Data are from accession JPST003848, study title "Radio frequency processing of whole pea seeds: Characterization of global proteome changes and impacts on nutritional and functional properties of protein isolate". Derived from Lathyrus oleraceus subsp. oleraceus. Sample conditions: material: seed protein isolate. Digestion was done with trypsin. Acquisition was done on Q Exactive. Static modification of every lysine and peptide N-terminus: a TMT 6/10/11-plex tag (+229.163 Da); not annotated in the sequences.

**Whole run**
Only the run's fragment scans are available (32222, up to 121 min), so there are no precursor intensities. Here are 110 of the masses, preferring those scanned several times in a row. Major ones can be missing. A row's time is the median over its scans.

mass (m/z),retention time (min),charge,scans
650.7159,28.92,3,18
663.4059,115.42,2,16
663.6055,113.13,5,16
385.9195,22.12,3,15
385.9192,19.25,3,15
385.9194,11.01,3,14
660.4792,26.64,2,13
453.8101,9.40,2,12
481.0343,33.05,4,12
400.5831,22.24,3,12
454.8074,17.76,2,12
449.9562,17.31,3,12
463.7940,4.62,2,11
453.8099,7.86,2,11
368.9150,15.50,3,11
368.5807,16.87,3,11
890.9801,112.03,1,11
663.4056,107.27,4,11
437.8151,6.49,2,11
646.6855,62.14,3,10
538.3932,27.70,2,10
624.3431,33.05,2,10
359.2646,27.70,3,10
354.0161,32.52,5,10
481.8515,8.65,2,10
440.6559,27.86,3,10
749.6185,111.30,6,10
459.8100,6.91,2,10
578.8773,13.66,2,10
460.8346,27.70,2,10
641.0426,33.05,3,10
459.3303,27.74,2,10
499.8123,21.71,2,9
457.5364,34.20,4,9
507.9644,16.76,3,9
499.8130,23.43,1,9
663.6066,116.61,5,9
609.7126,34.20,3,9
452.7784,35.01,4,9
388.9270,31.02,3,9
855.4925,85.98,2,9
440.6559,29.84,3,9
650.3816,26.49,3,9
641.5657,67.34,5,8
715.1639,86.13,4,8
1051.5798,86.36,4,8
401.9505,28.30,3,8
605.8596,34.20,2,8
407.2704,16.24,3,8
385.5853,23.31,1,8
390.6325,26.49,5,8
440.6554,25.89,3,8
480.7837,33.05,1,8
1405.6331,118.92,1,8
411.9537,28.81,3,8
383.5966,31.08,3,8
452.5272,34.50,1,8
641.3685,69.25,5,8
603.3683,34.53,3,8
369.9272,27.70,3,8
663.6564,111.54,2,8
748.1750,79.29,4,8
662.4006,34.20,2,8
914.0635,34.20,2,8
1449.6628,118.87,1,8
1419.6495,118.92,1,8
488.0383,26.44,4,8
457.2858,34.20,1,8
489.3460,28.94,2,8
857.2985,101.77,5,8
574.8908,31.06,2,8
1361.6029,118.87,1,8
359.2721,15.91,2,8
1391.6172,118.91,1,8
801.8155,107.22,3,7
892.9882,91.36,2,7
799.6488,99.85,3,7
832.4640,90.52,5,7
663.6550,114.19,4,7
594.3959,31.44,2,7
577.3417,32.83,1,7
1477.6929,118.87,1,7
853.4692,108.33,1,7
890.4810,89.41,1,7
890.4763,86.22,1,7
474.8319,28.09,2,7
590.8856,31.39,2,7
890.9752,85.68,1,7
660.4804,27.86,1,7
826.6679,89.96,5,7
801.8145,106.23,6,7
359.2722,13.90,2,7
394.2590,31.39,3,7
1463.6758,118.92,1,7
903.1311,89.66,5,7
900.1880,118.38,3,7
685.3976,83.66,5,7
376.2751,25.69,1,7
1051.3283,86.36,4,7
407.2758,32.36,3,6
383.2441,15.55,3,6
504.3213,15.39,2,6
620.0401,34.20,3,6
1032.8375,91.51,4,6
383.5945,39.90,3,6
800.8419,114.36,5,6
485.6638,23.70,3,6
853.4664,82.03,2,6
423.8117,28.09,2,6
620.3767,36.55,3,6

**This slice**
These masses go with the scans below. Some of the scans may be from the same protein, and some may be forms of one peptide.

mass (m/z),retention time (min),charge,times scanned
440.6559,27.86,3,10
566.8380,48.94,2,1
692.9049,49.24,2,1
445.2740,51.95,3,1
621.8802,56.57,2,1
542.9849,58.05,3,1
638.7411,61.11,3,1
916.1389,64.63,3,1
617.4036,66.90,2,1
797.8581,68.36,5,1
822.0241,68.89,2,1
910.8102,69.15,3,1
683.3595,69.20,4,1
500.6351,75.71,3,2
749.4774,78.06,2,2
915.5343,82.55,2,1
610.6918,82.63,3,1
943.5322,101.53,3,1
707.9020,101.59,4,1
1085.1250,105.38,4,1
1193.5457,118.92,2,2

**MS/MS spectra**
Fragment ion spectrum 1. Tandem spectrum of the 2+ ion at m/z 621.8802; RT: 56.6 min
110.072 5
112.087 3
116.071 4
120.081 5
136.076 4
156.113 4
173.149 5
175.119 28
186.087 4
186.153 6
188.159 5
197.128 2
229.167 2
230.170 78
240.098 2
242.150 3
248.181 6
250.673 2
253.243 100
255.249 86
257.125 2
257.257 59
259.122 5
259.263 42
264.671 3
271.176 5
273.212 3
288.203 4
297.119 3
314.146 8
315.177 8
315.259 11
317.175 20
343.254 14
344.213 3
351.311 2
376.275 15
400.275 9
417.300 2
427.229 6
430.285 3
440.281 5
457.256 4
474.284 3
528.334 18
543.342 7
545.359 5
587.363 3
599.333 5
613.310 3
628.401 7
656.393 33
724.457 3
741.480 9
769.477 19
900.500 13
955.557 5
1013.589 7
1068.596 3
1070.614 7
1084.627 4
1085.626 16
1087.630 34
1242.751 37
Peak assignments:
175.119: y1 +R
288.203: y2 +L
474.284: y3 +W
587.363: y4 +L
900.500: y7 +GQQ
343.254: b1 +I
400.275: b2 +G
528.334: b3 +Q
656.393: b4 +Q
769.477: b5 +L
955.557: b6 +W
271.176: y2-NH3
457.256: y3-NH3
315.259: a1
628.401: a4
741.480: a5
1242.751: prec
314.146: int. GQQ
427.229: int. GQQL
112.087: immonium R-NH3
230.170: cleaved tag
Rank 1: IGQQLWLR
Estimated probability: 99%
Not ruled out: n/a
From: COP9 signalosome complex subunit 8 (KIW84_015797, A0A9D5H172)

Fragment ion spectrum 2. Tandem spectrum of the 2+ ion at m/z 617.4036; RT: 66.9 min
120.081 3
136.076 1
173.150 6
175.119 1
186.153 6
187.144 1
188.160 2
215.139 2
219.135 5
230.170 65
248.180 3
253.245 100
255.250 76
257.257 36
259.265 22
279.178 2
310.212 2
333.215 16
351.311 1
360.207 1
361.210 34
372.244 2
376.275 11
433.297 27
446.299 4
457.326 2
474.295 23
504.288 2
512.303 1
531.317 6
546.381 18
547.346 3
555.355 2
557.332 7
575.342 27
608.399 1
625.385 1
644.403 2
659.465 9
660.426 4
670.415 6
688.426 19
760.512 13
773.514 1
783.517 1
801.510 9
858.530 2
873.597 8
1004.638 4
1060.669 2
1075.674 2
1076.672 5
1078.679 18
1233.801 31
Peak assignments:
376.275: y1 +K
433.297: y2 +G
546.381: y3 +L
659.465: y4 +L
760.512: y5 +T
873.597: y6 +L
361.210: b1 +M
474.295: b2 +L
575.342: b3 +T
688.426: b4 +L
801.510: b5 +L
858.530: b6 +G
372.244: y5-NH3^2+
557.332: b3-H2O
670.415: b4-H2O
333.215: a1
446.299: a2
547.346: a3
660.426: a4
773.514: a5
608.399: prec-H2O^2+
1233.801: prec
230.170: cleaved tag
Rank 1: MLTLLGK
Estimated probability: 99%
Not ruled out: n/a
From: Reticulon-like protein (KIW84_024830, A0A9D5B868)

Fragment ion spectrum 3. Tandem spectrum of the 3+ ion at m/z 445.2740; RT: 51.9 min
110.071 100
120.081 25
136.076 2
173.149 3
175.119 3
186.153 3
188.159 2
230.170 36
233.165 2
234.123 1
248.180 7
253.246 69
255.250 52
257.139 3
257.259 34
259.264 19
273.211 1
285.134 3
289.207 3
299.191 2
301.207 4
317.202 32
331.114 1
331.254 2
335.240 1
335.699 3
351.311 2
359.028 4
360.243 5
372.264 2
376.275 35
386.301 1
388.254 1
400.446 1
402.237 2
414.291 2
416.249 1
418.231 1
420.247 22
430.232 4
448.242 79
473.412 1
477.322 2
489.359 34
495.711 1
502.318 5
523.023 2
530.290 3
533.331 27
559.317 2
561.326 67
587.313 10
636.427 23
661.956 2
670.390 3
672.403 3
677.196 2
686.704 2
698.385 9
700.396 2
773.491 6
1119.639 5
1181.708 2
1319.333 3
Peak assignments:
376.275: y1 +K
489.359: y2 +L
636.427: y3 +F
773.491: y4 +H
317.202: b1 +S
448.242: b2 +M
561.326: b3 +L
698.385: b4 +H
430.232: b2-H2O
289.207: a1
420.247: a2
533.331: a3
670.390: a4
257.139: int. HF-CO
285.134: int. HF
110.071: immonium H
120.081: immonium F
230.170: cleaved tag
Rank 1: SMLHFLK
Estimated probability: 99%
Not ruled out: n/a
From: Indole-3-acetate O-methyltransferase 1 (KIW84_054871, A0A9D4WWU1)

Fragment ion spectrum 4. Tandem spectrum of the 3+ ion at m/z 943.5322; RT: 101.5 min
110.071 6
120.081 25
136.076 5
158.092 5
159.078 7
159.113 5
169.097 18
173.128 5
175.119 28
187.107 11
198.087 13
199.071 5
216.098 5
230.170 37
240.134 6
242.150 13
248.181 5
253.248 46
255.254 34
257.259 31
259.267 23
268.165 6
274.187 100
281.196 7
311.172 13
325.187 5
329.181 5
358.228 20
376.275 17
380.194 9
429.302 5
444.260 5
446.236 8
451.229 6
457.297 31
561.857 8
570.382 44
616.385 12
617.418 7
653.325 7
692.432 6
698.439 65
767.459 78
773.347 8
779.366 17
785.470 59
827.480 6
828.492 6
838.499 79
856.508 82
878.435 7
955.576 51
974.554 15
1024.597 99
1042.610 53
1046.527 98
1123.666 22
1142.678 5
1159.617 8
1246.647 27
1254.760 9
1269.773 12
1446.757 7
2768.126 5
Peak assignments:
175.119: y1 +R
274.187: y2 +V
446.236: y4 +GD
779.366: y7 +GFE
878.435: y8 +V
1046.527: y10 +PA
1159.617: y11 +I
1246.647: y12 +S
1446.757: y14 +SL
358.228: b1 +Q
457.297: b2 +V
570.382: b3 +L
698.439: b4 +Q
785.470: b5 +S
856.508: b6 +A
955.576: b7 +V
1042.610: b8 +S
1254.760: b10 +VL
158.092: y1-NH3
767.459: b5-H2O
838.499: b6-H2O
1024.597: b8-H2O
1123.666: b9-H2O
429.302: a2
159.113: int. VS-CO
169.097: int. PA
187.107: int. VS
198.087: int. QS-H2O
216.098: int. QS
242.150: int. LQ
268.165: int. PAV
311.172: int. LQS-H2O
325.187: int. PAVG
329.181: int. LQS
120.081: immonium F
230.170: cleaved tag
Rank 1: QVLQSAVSVLQSLSIPAVGFEGDVR
Estimated probability: 99%
Not ruled out: n/a
From: 2,4-dienoyl-CoA reductase [(3E)-enoyl-CoA-producing] (KIW84_044281, A0A9D5AV80)

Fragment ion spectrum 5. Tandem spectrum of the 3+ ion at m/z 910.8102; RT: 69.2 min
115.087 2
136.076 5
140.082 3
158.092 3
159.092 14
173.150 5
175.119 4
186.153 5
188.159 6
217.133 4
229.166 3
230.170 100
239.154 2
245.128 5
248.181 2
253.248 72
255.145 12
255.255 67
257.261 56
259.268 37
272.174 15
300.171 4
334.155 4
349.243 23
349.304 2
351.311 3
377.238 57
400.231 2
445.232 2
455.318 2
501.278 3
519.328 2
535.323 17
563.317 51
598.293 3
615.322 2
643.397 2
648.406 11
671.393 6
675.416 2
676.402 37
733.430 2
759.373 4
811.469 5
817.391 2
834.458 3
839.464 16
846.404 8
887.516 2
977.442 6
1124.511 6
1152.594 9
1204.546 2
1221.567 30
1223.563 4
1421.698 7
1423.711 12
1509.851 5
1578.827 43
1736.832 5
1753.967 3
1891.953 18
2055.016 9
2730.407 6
Peak assignments:
175.119: y1 +R
272.174: y2 +P
400.231: y3 +Q
501.278: y4 +T
615.322: y5 +N
759.373: y7 +GS
846.404: y8 +S
977.442: y9 +M
1124.511: y10 +F
1221.567: y11 +P
1578.827: y12 +K
1891.953: y15 +PTD
2055.016: y16 +Y
377.238: b1 +F
563.317: b2 +W
676.402: b3 +I
839.464: b4 +Y
1152.594: b7 +PTD
1509.851: b8 +K
1753.967: b10 +PF
158.092: y1-NH3
255.145: y2-NH3
598.293: y5-NH3
1204.546: y11-NH3
349.243: a1
535.323: a2
648.406: a3
811.469: a4
2730.407: prec
217.133: int. PF-CO
245.128: int. PF
300.171: int. WI
455.318: int. KP
671.393: int. PTDK
733.430: int. KPFM
136.076: immonium Y
159.092: immonium W
230.170: cleaved tag
Rank 1: FWIYPTDKPFMSGSNTQPR
Estimated probability: 99%
Not ruled out: n/a
From: Alginate lyase 2 domain-containing protein (KIW84_052050, A0A9D4WR29)

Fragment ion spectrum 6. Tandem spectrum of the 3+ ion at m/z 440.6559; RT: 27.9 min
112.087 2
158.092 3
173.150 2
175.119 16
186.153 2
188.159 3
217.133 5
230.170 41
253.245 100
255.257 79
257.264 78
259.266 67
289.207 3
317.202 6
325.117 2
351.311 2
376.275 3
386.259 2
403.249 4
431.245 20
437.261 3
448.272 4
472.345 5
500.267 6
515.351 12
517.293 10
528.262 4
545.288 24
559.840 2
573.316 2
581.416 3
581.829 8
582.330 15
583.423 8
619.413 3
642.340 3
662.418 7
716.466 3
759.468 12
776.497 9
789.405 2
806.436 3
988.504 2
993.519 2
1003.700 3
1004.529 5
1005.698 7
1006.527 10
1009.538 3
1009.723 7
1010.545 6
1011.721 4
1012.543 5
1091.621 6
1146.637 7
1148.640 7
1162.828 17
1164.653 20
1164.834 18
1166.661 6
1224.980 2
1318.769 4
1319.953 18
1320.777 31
Peak assignments: nothing assigned
Rank 1: none found

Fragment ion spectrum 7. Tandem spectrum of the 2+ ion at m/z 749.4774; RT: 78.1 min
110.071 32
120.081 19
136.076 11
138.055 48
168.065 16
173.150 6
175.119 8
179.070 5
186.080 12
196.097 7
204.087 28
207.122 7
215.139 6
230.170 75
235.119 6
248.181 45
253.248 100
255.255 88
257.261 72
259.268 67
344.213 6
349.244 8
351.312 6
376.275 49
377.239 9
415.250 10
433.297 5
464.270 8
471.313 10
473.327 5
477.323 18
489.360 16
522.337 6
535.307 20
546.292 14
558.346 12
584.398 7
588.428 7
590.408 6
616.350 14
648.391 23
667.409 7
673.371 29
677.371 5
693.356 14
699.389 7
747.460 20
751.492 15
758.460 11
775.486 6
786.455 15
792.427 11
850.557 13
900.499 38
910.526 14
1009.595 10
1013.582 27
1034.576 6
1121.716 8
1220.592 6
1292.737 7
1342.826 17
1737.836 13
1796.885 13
Peak assignments:
376.275: y1 +K
489.360: y2 +L
588.428: y3 +V
751.492: y4 +Y
850.557: y5 +V
1121.716: y8 +SAI
377.239: b1 +F
464.270: b2 +S
535.307: b3 +A
648.391: b4 +I
747.460: b5 +V
910.526: b6 +Y
1009.595: b7 +V
349.244: a1
120.081: immonium F
136.076: immonium Y
230.170: cleaved tag
Rank 1: FSAIVYVLK
Estimated probability: 99%
Not ruled out: n/a
From: Elongation factor Tu, chloroplastic (tufA, O24310)

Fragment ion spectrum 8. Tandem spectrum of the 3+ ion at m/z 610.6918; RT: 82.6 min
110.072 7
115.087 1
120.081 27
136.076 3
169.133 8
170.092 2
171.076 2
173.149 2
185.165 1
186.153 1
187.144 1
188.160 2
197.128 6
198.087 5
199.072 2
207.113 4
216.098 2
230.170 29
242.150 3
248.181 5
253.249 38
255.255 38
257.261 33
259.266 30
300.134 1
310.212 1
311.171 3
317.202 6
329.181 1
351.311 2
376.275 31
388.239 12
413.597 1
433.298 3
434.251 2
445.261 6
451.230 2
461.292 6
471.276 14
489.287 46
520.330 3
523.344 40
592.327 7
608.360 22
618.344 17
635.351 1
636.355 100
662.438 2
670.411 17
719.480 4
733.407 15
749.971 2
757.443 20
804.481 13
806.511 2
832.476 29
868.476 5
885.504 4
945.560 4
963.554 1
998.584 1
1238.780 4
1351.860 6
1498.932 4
Peak assignments:
376.275: y1 +K
523.344: y2 +F
670.411: y3 +F
757.443: y4 +S
885.504: y5 +Q
998.584: y6 +L
317.202: b1 +S
388.239: b2 +A
489.287: b3 +T
636.355: b4 +F
733.407: b5 +P
832.476: b6 +V
945.560: b7 +L
868.476: y5-NH3
434.251: y5-H2O^2+
471.276: b3-H2O
618.344: b4-H2O
461.292: a3
608.360: a4
804.481: a6
169.133: int. PV-CO
197.128: int. PV
198.087: int. QS-H2O
216.098: int. QS
242.150: int. LQ
310.212: int. PVL
311.171: int. LQS-H2O
329.181: int. LQS
120.081: immonium F
230.170: cleaved tag
Rank 1: SATFPVLQSFFK
Estimated probability: 99%
Not ruled out: n/a
From: Thioredoxin-like fold domain-containing protein (KIW84_072061, A0A9D4VMF1)

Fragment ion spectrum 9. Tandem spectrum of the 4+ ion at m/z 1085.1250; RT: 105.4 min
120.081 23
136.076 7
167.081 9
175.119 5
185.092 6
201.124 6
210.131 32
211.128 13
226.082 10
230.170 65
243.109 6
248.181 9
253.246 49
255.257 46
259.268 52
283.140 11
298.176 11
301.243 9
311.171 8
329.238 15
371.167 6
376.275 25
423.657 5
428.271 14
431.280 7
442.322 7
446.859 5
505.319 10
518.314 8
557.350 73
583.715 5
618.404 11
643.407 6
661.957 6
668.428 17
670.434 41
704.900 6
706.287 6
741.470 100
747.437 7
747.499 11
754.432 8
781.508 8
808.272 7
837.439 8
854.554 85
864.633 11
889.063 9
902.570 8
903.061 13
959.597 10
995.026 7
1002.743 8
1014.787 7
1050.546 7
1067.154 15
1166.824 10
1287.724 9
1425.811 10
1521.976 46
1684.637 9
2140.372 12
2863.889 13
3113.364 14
Peak assignments: nothing assigned
Rank 1: none found

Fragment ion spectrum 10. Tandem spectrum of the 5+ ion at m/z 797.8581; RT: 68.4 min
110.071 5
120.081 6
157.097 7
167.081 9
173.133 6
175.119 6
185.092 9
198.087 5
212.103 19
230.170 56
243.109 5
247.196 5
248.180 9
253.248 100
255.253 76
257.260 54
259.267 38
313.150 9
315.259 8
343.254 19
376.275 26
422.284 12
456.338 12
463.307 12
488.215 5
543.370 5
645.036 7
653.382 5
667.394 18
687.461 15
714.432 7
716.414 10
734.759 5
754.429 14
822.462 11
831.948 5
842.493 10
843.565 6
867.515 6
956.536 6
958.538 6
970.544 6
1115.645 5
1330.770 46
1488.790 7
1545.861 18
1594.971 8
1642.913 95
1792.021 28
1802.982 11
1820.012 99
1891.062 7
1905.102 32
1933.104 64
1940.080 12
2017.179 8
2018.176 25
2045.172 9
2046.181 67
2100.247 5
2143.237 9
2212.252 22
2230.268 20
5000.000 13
Peak assignments:
376.275: y1 +K
687.461: y4 +PTI
843.565: y5 +R
422.284: y5^2+
1330.770: y9
716.414: y10^2+ +T
1545.861: y11 +N
1642.913: y12 +P
1940.080: y15 +PSI
970.544: y15^2+
653.382: b3 +FYL
1820.012: b11
1933.104: b12 +L
645.036: b12^3+
2046.181: b13 +L
2143.237: b14 +P
2230.268: b15 +S
1115.645: b15^2+
1802.982: b11-NH3
958.538: b12-NH3^2+
2212.252: b15-H2O
1792.021: a11
1905.102: a12
2018.176: a13
157.097: int. PS-CO
167.081: int. PS-H2O
185.092: int. PS
212.103: int. PN
313.150: int. PNT
488.215: int. PFQD
120.081: immonium F
230.170: cleaved tag
Rank 1: FYLSRPENKPELLPSIPNTPFQDRPTIK
Estimated probability: 90%
Not ruled out: n/a
From: Uncharacterized protein (KIW84_061269, A0A9D4W525)

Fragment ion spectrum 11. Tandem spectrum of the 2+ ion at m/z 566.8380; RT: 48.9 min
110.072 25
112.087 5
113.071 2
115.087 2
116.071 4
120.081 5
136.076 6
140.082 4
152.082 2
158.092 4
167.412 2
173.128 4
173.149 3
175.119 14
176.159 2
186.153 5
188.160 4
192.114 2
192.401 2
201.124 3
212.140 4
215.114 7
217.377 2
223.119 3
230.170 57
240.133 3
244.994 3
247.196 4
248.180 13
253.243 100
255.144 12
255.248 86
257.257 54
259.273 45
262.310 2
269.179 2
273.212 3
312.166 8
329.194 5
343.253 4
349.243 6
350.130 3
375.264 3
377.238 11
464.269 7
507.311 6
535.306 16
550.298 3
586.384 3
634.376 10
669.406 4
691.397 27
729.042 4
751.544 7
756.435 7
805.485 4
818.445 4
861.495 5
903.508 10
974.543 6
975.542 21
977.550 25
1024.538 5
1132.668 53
Peak assignments:
175.119: y1 +R
329.194: y3 +GP
669.406: y7
756.435: y8 +S
377.238: b1 +F
464.269: b2 +S
535.306: b3 +A
634.376: b4 +V
691.397: b5 +G
861.495: b7 +LG
158.092: y1-NH3
255.144: y2-NH3
312.166: y3-NH3
349.243: a1
507.311: a3
1132.668: prec
112.087: immonium R-NH3
120.081: immonium F
230.170: cleaved tag
Rank 1: FSAVGLGPR
Estimated probability: 99%
Not ruled out: n/a
From: Unknown protein from spots 23/28/205 of 2D-PAGE of thylakoid (Fragments) (P82338)

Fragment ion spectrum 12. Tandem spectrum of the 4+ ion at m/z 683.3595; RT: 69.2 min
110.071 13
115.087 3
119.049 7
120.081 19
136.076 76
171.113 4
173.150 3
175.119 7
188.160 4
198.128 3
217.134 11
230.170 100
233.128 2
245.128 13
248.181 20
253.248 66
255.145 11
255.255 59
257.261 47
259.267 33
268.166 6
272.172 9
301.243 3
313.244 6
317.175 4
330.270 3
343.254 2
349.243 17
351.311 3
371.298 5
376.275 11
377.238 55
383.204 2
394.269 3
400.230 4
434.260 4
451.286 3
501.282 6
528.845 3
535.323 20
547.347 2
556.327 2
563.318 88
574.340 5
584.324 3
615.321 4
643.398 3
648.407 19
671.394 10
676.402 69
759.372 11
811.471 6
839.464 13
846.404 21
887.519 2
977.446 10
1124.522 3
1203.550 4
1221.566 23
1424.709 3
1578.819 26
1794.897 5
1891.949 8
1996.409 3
The same neutral mass as scan 5, at another charge and at about the same time. Shared peaks include that scan's y5, y7, y8, y9, y10, y11, y12 and y15.
Peak assignments:
175.119: y1 +R
272.172: y2 +P
400.230: y3 +Q
501.282: y4 +T
615.321: y5 +N
759.372: y7 +GS
846.404: y8 +S
977.446: y9 +M
1124.522: y10 +F
1221.566: y11 +P
1578.819: y12 +K
1794.897: y14 +TD
1891.949: y15 +P
377.238: b1 +F
563.318: b2 +W
676.402: b3 +I
839.464: b4 +Y
255.145: y2-NH3
383.204: y3-NH3
1203.550: y11-H2O
349.243: a1
535.323: a2
648.407: a3
811.471: a4
217.134: int. PF-CO
245.128: int. PF
556.327: int. TDK-H2O
574.340: int. TDK
671.394: int. PTDK
120.081: immonium F
136.076: immonium Y
230.170: cleaved tag
Rank 1: FWIYPTDKPFMSGSNTQPR
Estimated probability: 99%
Not ruled out: n/a
From: Alginate lyase 2 domain-containing protein (KIW84_052050, A0A9D4WR29)

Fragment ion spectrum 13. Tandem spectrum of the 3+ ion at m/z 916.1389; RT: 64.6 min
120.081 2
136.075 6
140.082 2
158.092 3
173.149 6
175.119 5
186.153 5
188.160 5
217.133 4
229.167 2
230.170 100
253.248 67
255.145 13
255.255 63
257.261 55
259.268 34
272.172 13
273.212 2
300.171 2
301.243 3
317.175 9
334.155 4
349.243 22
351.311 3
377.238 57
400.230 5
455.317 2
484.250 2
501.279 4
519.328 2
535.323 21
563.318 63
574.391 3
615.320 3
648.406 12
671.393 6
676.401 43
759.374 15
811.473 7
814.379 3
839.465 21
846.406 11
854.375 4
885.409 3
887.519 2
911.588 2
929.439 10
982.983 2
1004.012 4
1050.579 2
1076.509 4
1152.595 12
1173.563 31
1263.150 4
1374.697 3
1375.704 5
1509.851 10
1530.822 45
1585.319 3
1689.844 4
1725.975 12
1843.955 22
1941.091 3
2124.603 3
Compared with scan 12, the neutral mass is about 15.99 Da heavier. The peaks in common include scan 12's b4, y1, y2, y3, y4, y5, y7 and y8.
Peak assignments:
175.119: y1 +R
272.172: y2 +P
400.230: y3 +Q
501.279: y4 +T
615.320: y5 +N
759.374: y7 +GS
846.406: y8 +S
377.238: b1 +F
563.318: b2 +W
676.401: b3 +I
839.465: b4 +Y
1152.595: b7 +PTD
1509.851: b8 +K
158.092: y1-NH3
255.145: y2-NH3
484.250: y4-NH3
929.439: y9-CH4SO
1076.509: y10-CH4SO
1173.563: y11-CH4SO
1530.822: y12-CH4SO
1843.955: y15-CH4SO
349.243: a1
535.323: a2
648.406: a3
811.473: a4
671.393: int. PTDK
120.081: immonium F
136.075: immonium Y
230.170: cleaved tag
Rank 1: FWIYPTDKPFM(+15.99)SGSNTQPR
Estimated probability: 99%
Not ruled out: n/a
From: Alginate lyase 2 domain-containing protein (KIW84_052050, A0A9D4WR29)

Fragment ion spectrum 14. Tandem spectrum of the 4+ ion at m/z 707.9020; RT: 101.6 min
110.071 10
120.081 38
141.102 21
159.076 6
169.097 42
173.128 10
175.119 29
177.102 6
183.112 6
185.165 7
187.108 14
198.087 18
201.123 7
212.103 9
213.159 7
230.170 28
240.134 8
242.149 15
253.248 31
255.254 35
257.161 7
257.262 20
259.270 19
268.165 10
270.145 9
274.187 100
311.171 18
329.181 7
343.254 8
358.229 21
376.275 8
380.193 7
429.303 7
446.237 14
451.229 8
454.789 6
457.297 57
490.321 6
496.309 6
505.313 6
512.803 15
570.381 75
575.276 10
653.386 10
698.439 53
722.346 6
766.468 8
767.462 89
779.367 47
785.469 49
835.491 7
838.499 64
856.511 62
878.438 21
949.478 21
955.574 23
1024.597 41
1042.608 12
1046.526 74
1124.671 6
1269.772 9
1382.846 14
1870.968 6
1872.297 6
The same neutral mass as scan 4, in a different charge state and at about the same time. The peaks in common include scan 4's b7, b8, y1, y2, y4, y7, y8 and y10.
Peak assignments:
175.119: y1 +R
274.187: y2 +V
446.237: y4 +GD
575.276: y5 +E
722.346: y6 +F
779.367: y7 +G
878.438: y8 +V
949.478: y9 +A
1046.526: y10 +P
358.229: b1 +Q
457.297: b2 +V
570.381: b3 +L
698.439: b4 +Q
785.469: b5 +S
856.511: b6 +A
955.574: b7 +V
1042.608: b8 +S
257.161: y2-NH3
767.462: b5-H2O
838.499: b6-H2O
1024.597: b8-H2O
429.303: a2
141.102: int. PA-CO
159.076: int. SA
169.097: int. PA
173.128: int. SL-CO
183.112: int. SL-H2O
185.165: int. VL-CO
187.108: int. VS
201.123: int. SL
213.159: int. VL
242.149: int. LQ
268.165: int. PAV
311.171: int. LQS-H2O
329.181: int. LQS
120.081: immonium F
230.170: cleaved tag
Rank 1: QVLQSAVSVLQSLSIPAVGFEGDVR
Estimated probability: 99%
Not ruled out: n/a
From: 2,4-dienoyl-CoA reductase [(3E)-enoyl-CoA-producing] (KIW84_044281, A0A9D5AV80)

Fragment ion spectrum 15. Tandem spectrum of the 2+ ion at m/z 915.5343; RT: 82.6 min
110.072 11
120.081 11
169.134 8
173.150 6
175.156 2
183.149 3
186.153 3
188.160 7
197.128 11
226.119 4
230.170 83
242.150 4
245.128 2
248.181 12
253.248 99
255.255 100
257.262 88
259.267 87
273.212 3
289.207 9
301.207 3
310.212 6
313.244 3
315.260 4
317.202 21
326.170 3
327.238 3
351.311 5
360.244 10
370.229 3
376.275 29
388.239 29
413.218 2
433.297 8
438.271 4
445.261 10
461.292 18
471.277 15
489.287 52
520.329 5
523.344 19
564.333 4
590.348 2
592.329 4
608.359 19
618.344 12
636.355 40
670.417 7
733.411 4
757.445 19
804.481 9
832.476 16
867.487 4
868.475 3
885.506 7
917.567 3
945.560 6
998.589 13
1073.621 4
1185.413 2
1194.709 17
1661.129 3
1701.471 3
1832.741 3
Same neutral mass as scan 8, at another charge and at about the same time. The peaks in common include scan 8's b6, b7, y1, y2, y3, y4, y5 and y6.
Peak assignments:
376.275: y1 +K
523.344: y2 +F
670.417: y3 +F
757.445: y4 +S
885.506: y5 +Q
998.589: y6 +L
1194.709: y8 +PV
317.202: b1 +S
388.239: b2 +A
489.287: b3 +T
636.355: b4 +F
733.411: b5 +P
832.476: b6 +V
945.560: b7 +L
1073.621: b8 +Q
867.487: y5-H2O
868.475: y5-NH3
370.229: b2-H2O
471.277: b3-H2O
618.344: b4-H2O
289.207: a1
360.244: a2
461.292: a3
608.359: a4
804.481: a6
917.567: a7
310.212: int. PVL
438.271: int. PVLQ
120.081: immonium F
230.170: cleaved tag
Rank 1: SATFPVLQSFFK
Estimated probability: 99%
Not ruled out: n/a
From: Thioredoxin-like fold domain-containing protein (KIW84_072061, A0A9D4VMF1)

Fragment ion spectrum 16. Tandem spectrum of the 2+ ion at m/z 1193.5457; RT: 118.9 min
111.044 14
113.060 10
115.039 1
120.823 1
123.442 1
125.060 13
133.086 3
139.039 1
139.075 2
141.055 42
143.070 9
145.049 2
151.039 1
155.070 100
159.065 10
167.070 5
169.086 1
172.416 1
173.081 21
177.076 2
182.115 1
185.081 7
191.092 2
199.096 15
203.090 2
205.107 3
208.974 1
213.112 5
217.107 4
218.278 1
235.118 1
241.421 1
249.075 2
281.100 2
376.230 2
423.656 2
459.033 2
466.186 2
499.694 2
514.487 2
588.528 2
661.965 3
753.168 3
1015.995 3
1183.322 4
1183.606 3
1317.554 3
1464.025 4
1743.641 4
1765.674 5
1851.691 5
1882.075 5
Peak assignments: nothing assigned
Rank 1: no reliable match

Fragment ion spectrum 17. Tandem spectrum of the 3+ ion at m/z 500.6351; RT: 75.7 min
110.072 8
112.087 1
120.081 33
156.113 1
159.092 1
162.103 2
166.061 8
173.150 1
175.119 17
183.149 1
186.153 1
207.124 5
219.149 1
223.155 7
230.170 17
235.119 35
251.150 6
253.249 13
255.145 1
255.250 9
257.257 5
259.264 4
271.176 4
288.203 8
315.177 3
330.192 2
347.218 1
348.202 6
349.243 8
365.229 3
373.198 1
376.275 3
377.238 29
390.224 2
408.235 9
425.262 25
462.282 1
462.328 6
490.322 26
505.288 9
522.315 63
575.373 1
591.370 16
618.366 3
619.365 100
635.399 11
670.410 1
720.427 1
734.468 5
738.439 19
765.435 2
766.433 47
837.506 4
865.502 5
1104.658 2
Peak assignments:
175.119: y1 +R
288.203: y2 +I
425.262: y3 +H
522.315: y4 +P
635.399: y5 +L
734.468: y6 +V
377.238: b1 +F
490.322: b2 +L
619.365: b3 +E
766.433: b4 +F
865.502: b5 +V
271.176: y2-NH3
408.235: y3-NH3
505.288: y4-NH3
618.366: y5-NH3
349.243: a1
462.328: a2
591.370: a3
738.439: a4
837.506: a5
207.124: int. PH-CO
223.155: int. HI-CO
235.119: int. PH
251.150: int. HI
348.202: int. LPH
110.072: immonium H
112.087: immonium R-NH3
120.081: immonium F
230.170: cleaved tag
Rank 1: FLEFVLPHIR
Estimated probability: 99%
Not ruled out: n/a
From: Enoyl reductase (ER) domain-containing protein (KIW84_046204, A0A9D4XML2)

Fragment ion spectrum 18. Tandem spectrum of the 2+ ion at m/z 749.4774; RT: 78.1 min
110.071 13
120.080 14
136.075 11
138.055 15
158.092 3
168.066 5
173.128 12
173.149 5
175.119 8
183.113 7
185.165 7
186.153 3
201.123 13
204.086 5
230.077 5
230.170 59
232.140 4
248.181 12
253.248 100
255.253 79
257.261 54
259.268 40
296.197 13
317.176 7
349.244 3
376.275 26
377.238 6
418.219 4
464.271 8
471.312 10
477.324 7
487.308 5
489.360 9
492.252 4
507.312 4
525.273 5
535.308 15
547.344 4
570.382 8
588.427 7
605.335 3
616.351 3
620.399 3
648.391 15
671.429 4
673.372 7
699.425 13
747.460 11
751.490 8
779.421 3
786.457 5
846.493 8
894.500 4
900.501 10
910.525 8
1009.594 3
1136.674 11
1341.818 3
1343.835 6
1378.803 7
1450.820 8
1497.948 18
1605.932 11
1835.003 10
Same precursor as scan 7 and at about the same time. Recurring here: scan 7's b4, b5, b6, b7, y1, y2, y3 and y4.
Peak assignments:
376.275: y1 +K
489.360: y2 +L
588.427: y3 +V
751.490: y4 +Y
377.238: b1 +F
464.271: b2 +S
535.308: b3 +A
648.391: b4 +I
747.460: b5 +V
910.525: b6 +Y
1009.594: b7 +V
349.244: a1
507.312: a3
620.399: a4
1497.948: prec
120.080: immonium F
136.075: immonium Y
230.170: cleaved tag
Rank 1: FSAIVYVLK
Estimated probability: 99%
Not ruled out: n/a
From: Elongation factor Tu, chloroplastic (tufA, O24310)

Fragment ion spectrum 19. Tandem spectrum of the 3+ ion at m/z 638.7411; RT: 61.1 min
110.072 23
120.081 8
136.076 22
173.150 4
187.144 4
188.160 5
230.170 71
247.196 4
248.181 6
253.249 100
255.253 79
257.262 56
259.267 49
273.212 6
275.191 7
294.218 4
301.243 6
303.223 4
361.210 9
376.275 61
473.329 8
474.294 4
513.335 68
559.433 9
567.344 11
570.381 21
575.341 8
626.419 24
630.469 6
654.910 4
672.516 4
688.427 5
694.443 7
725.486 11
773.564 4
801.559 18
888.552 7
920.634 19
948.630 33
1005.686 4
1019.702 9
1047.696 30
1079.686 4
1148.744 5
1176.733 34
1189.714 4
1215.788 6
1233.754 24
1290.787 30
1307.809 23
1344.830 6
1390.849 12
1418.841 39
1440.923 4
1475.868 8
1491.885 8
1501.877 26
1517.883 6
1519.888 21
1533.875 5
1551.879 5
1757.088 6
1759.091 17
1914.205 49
Relative to scan 2, the neutral mass is about 680.41 Da heavier. Recurring here: that scan's b1, b2, b3, b4 and y1. Shifted by that mass: scan 2's y5 to 1440.923 (y9 here).
Peak assignments:
376.275: y1 +K
473.329: y2 +P
570.381: y3 +P
1440.923: y9
361.210: b1 +M
474.294: b2 +L
575.341: b3 +T
688.427: b4 +L
1215.788: b7 +LGK
1344.830: b8 +E
1914.205: prec
230.170: cleaved tag
Rank 1: MLTLLGKEPPK
Estimated probability: 90%
Not ruled out: n/a
From: Reticulon-like protein (KIW84_024830, A0A9D5B868)

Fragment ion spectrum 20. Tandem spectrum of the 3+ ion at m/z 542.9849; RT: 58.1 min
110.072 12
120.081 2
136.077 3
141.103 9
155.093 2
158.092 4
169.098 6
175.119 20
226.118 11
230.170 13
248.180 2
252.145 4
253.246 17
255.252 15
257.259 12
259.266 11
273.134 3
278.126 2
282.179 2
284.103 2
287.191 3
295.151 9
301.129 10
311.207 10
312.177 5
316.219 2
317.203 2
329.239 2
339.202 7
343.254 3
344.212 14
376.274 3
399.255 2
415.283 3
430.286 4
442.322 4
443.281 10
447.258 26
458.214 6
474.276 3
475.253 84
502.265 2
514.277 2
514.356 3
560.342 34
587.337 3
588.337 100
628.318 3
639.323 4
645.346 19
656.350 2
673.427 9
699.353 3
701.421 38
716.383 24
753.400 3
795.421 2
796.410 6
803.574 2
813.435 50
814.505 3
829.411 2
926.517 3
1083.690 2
Peak assignments:
175.119: y1 +R
312.177: y2 +H
645.346: y5 +GIY
716.383: y6 +A
813.435: y7 +P
926.517: y8 +L
287.191: b1 +G
344.212: b2 +G
475.253: b3 +M
588.337: b4 +I
701.421: b5 +I
814.505: b6 +L
158.092: y1-NH3
295.151: y2-NH3
458.214: y3-NH3
628.318: y5-NH3
699.353: y6-NH3
796.410: y7-NH3
316.219: a2
447.258: a3
560.342: a4
673.427: a5
141.103: int. PA-CO
169.098: int. PA
226.118: int. PAG
273.134: int. YH-CO
282.179: int. LPA
301.129: int. YH
339.202: int. LPAG
502.265: int. PAGIY
639.323: int. PAGIYH
110.072: immonium H
136.077: immonium Y
230.170: cleaved tag
Rank 1: GGMIILPAGIYHR
Estimated probability: 99%
Not ruled out: n/a
From: Acireductone dioxygenase (KIW84_065540, A0A9D4WFT0)

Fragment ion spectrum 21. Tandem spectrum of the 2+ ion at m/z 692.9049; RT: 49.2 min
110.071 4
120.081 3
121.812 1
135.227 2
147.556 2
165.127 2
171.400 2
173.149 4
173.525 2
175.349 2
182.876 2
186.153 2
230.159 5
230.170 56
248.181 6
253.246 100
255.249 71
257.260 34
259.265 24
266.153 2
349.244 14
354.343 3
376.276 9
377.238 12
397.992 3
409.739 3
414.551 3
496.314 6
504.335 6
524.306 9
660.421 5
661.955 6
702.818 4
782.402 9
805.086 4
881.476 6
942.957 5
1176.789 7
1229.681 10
Peak assignments:
376.276: y1 +K
504.335: y2 +Q
660.421: y4 +GV
377.238: b1 +F
524.306: b2 +F
782.402: b5 +NSG
881.476: b6 +V
349.244: a1
496.314: a2
120.081: immonium F
230.170: cleaved tag
Rank 1: FFNSGVQK
Estimated probability: 99%
Not ruled out: n/a
From: Dolichyl-diphosphooligosaccharide--protein glycosyltransferase 48 kDa subunit (KIW84_074332, A0A9D4VS27)

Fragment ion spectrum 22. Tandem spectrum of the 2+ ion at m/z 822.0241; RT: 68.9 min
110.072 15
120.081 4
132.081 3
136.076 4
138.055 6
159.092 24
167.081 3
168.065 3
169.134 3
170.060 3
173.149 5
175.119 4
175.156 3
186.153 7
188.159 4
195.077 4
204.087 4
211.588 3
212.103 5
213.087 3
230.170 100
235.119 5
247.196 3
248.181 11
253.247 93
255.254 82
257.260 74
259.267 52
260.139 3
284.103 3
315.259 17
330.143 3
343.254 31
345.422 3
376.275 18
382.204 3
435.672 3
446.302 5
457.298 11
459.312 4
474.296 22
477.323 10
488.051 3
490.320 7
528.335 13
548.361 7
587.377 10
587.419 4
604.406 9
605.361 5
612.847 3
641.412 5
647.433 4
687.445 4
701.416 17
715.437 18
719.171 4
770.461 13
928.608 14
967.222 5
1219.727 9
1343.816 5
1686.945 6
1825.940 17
Peak assignments:
376.275: y1 +K
477.323: y2 +T
548.361: y3 +A
647.433: y4 +V
928.608: y7 +PAL
343.254: b1 +L
474.296: b2 +M
587.377: b3 +L
715.437: b4 +Q
459.312: y2-H2O
315.259: a1
446.302: a2
687.445: a4
230.170: cleaved tag
Rank 1: LMLQPALVATK
Estimated probability: 99%
Not ruled out: n/a
From: RRM domain-containing protein (KIW84_010022, A0A9D5BDS9)

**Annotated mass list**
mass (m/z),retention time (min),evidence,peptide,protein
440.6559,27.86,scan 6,no label,-
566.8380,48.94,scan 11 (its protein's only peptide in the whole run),FSAVGLGPR,Unknown protein from spots 23/28/205 of 2D-PAGE of thylakoid (Fragments) (P82338) (rests on one peptide)
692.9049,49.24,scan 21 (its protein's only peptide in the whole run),FFNSGVQK,Dolichyl-diphosphooligosaccharide--protein glycosyltransferase 48 kDa subunit (A0A9D4VS27) (rests on one peptide)
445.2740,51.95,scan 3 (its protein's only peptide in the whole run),SMLHFLK,Indole-3-acetate O-methyltransferase 1 (A0A9D4WWU1) (rests on one peptide)
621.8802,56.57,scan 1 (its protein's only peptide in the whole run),IGQQLWLR,COP9 signalosome complex subunit 8 (A0A9D5H172) (rests on one peptide)
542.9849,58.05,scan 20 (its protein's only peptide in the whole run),GGMIILPAGIYHR,Acireductone dioxygenase (A0A9D4WFT0) (rests on one peptide)
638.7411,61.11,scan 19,MLTLLGKEPPK,Reticulon-like protein (A0A9D5B868)
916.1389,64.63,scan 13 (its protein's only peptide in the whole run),FWIYPTDKPFM(+15.99)SGSNTQPR,Alginate lyase 2 domain-containing protein (A0A9D4WR29) (rests on one peptide)
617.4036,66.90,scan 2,MLTLLGK,Reticulon-like protein (A0A9D5B868)
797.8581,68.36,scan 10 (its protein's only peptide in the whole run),FYLSRPENKPELLPSIPNTPFQDRPTIK,Uncharacterized protein (A0A9D4W525) (rests on one peptide)
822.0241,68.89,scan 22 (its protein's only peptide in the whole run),LMLQPALVATK,RRM domain-containing protein (A0A9D5BDS9) (rests on one peptide)
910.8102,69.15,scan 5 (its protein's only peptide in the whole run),FWIYPTDKPFMSGSNTQPR,Alginate lyase 2 domain-containing protein (A0A9D4WR29) (rests on one peptide)
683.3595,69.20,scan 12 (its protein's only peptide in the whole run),FWIYPTDKPFMSGSNTQPR,Alginate lyase 2 domain-containing protein (A0A9D4WR29) (rests on one peptide)
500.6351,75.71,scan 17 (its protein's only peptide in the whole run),FLEFVLPHIR,Enoyl reductase (ER) domain-containing protein (A0A9D4XML2) (rests on one peptide)
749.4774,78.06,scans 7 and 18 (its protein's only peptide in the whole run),FSAIVYVLK,tufA (rests on one peptide)
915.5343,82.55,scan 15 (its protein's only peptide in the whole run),SATFPVLQSFFK,Thioredoxin-like fold domain-containing protein (A0A9D4VMF1) (rests on one peptide)
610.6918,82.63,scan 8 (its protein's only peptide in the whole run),SATFPVLQSFFK,Thioredoxin-like fold domain-containing protein (A0A9D4VMF1) (rests on one peptide)
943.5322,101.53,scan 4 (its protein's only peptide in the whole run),QVLQSAVSVLQSLSIPAVGFEGDVR,"2,4-dienoyl-CoA reductase [(3E)-enoyl-CoA-producing] (A0A9D5AV80) (rests on one peptide)"
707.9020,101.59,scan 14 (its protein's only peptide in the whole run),QVLQSAVSVLQSLSIPAVGFEGDVR,"2,4-dienoyl-CoA reductase [(3E)-enoyl-CoA-producing] (A0A9D5AV80) (rests on one peptide)"
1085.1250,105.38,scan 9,no label,-
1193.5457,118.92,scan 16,no label,-

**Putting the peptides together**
- Scans 2 and 19: 2 peptides of Reticulon-like protein (KIW84_024830, A0A9D5B868). These scans cover residues 108-118 of its 240 residues.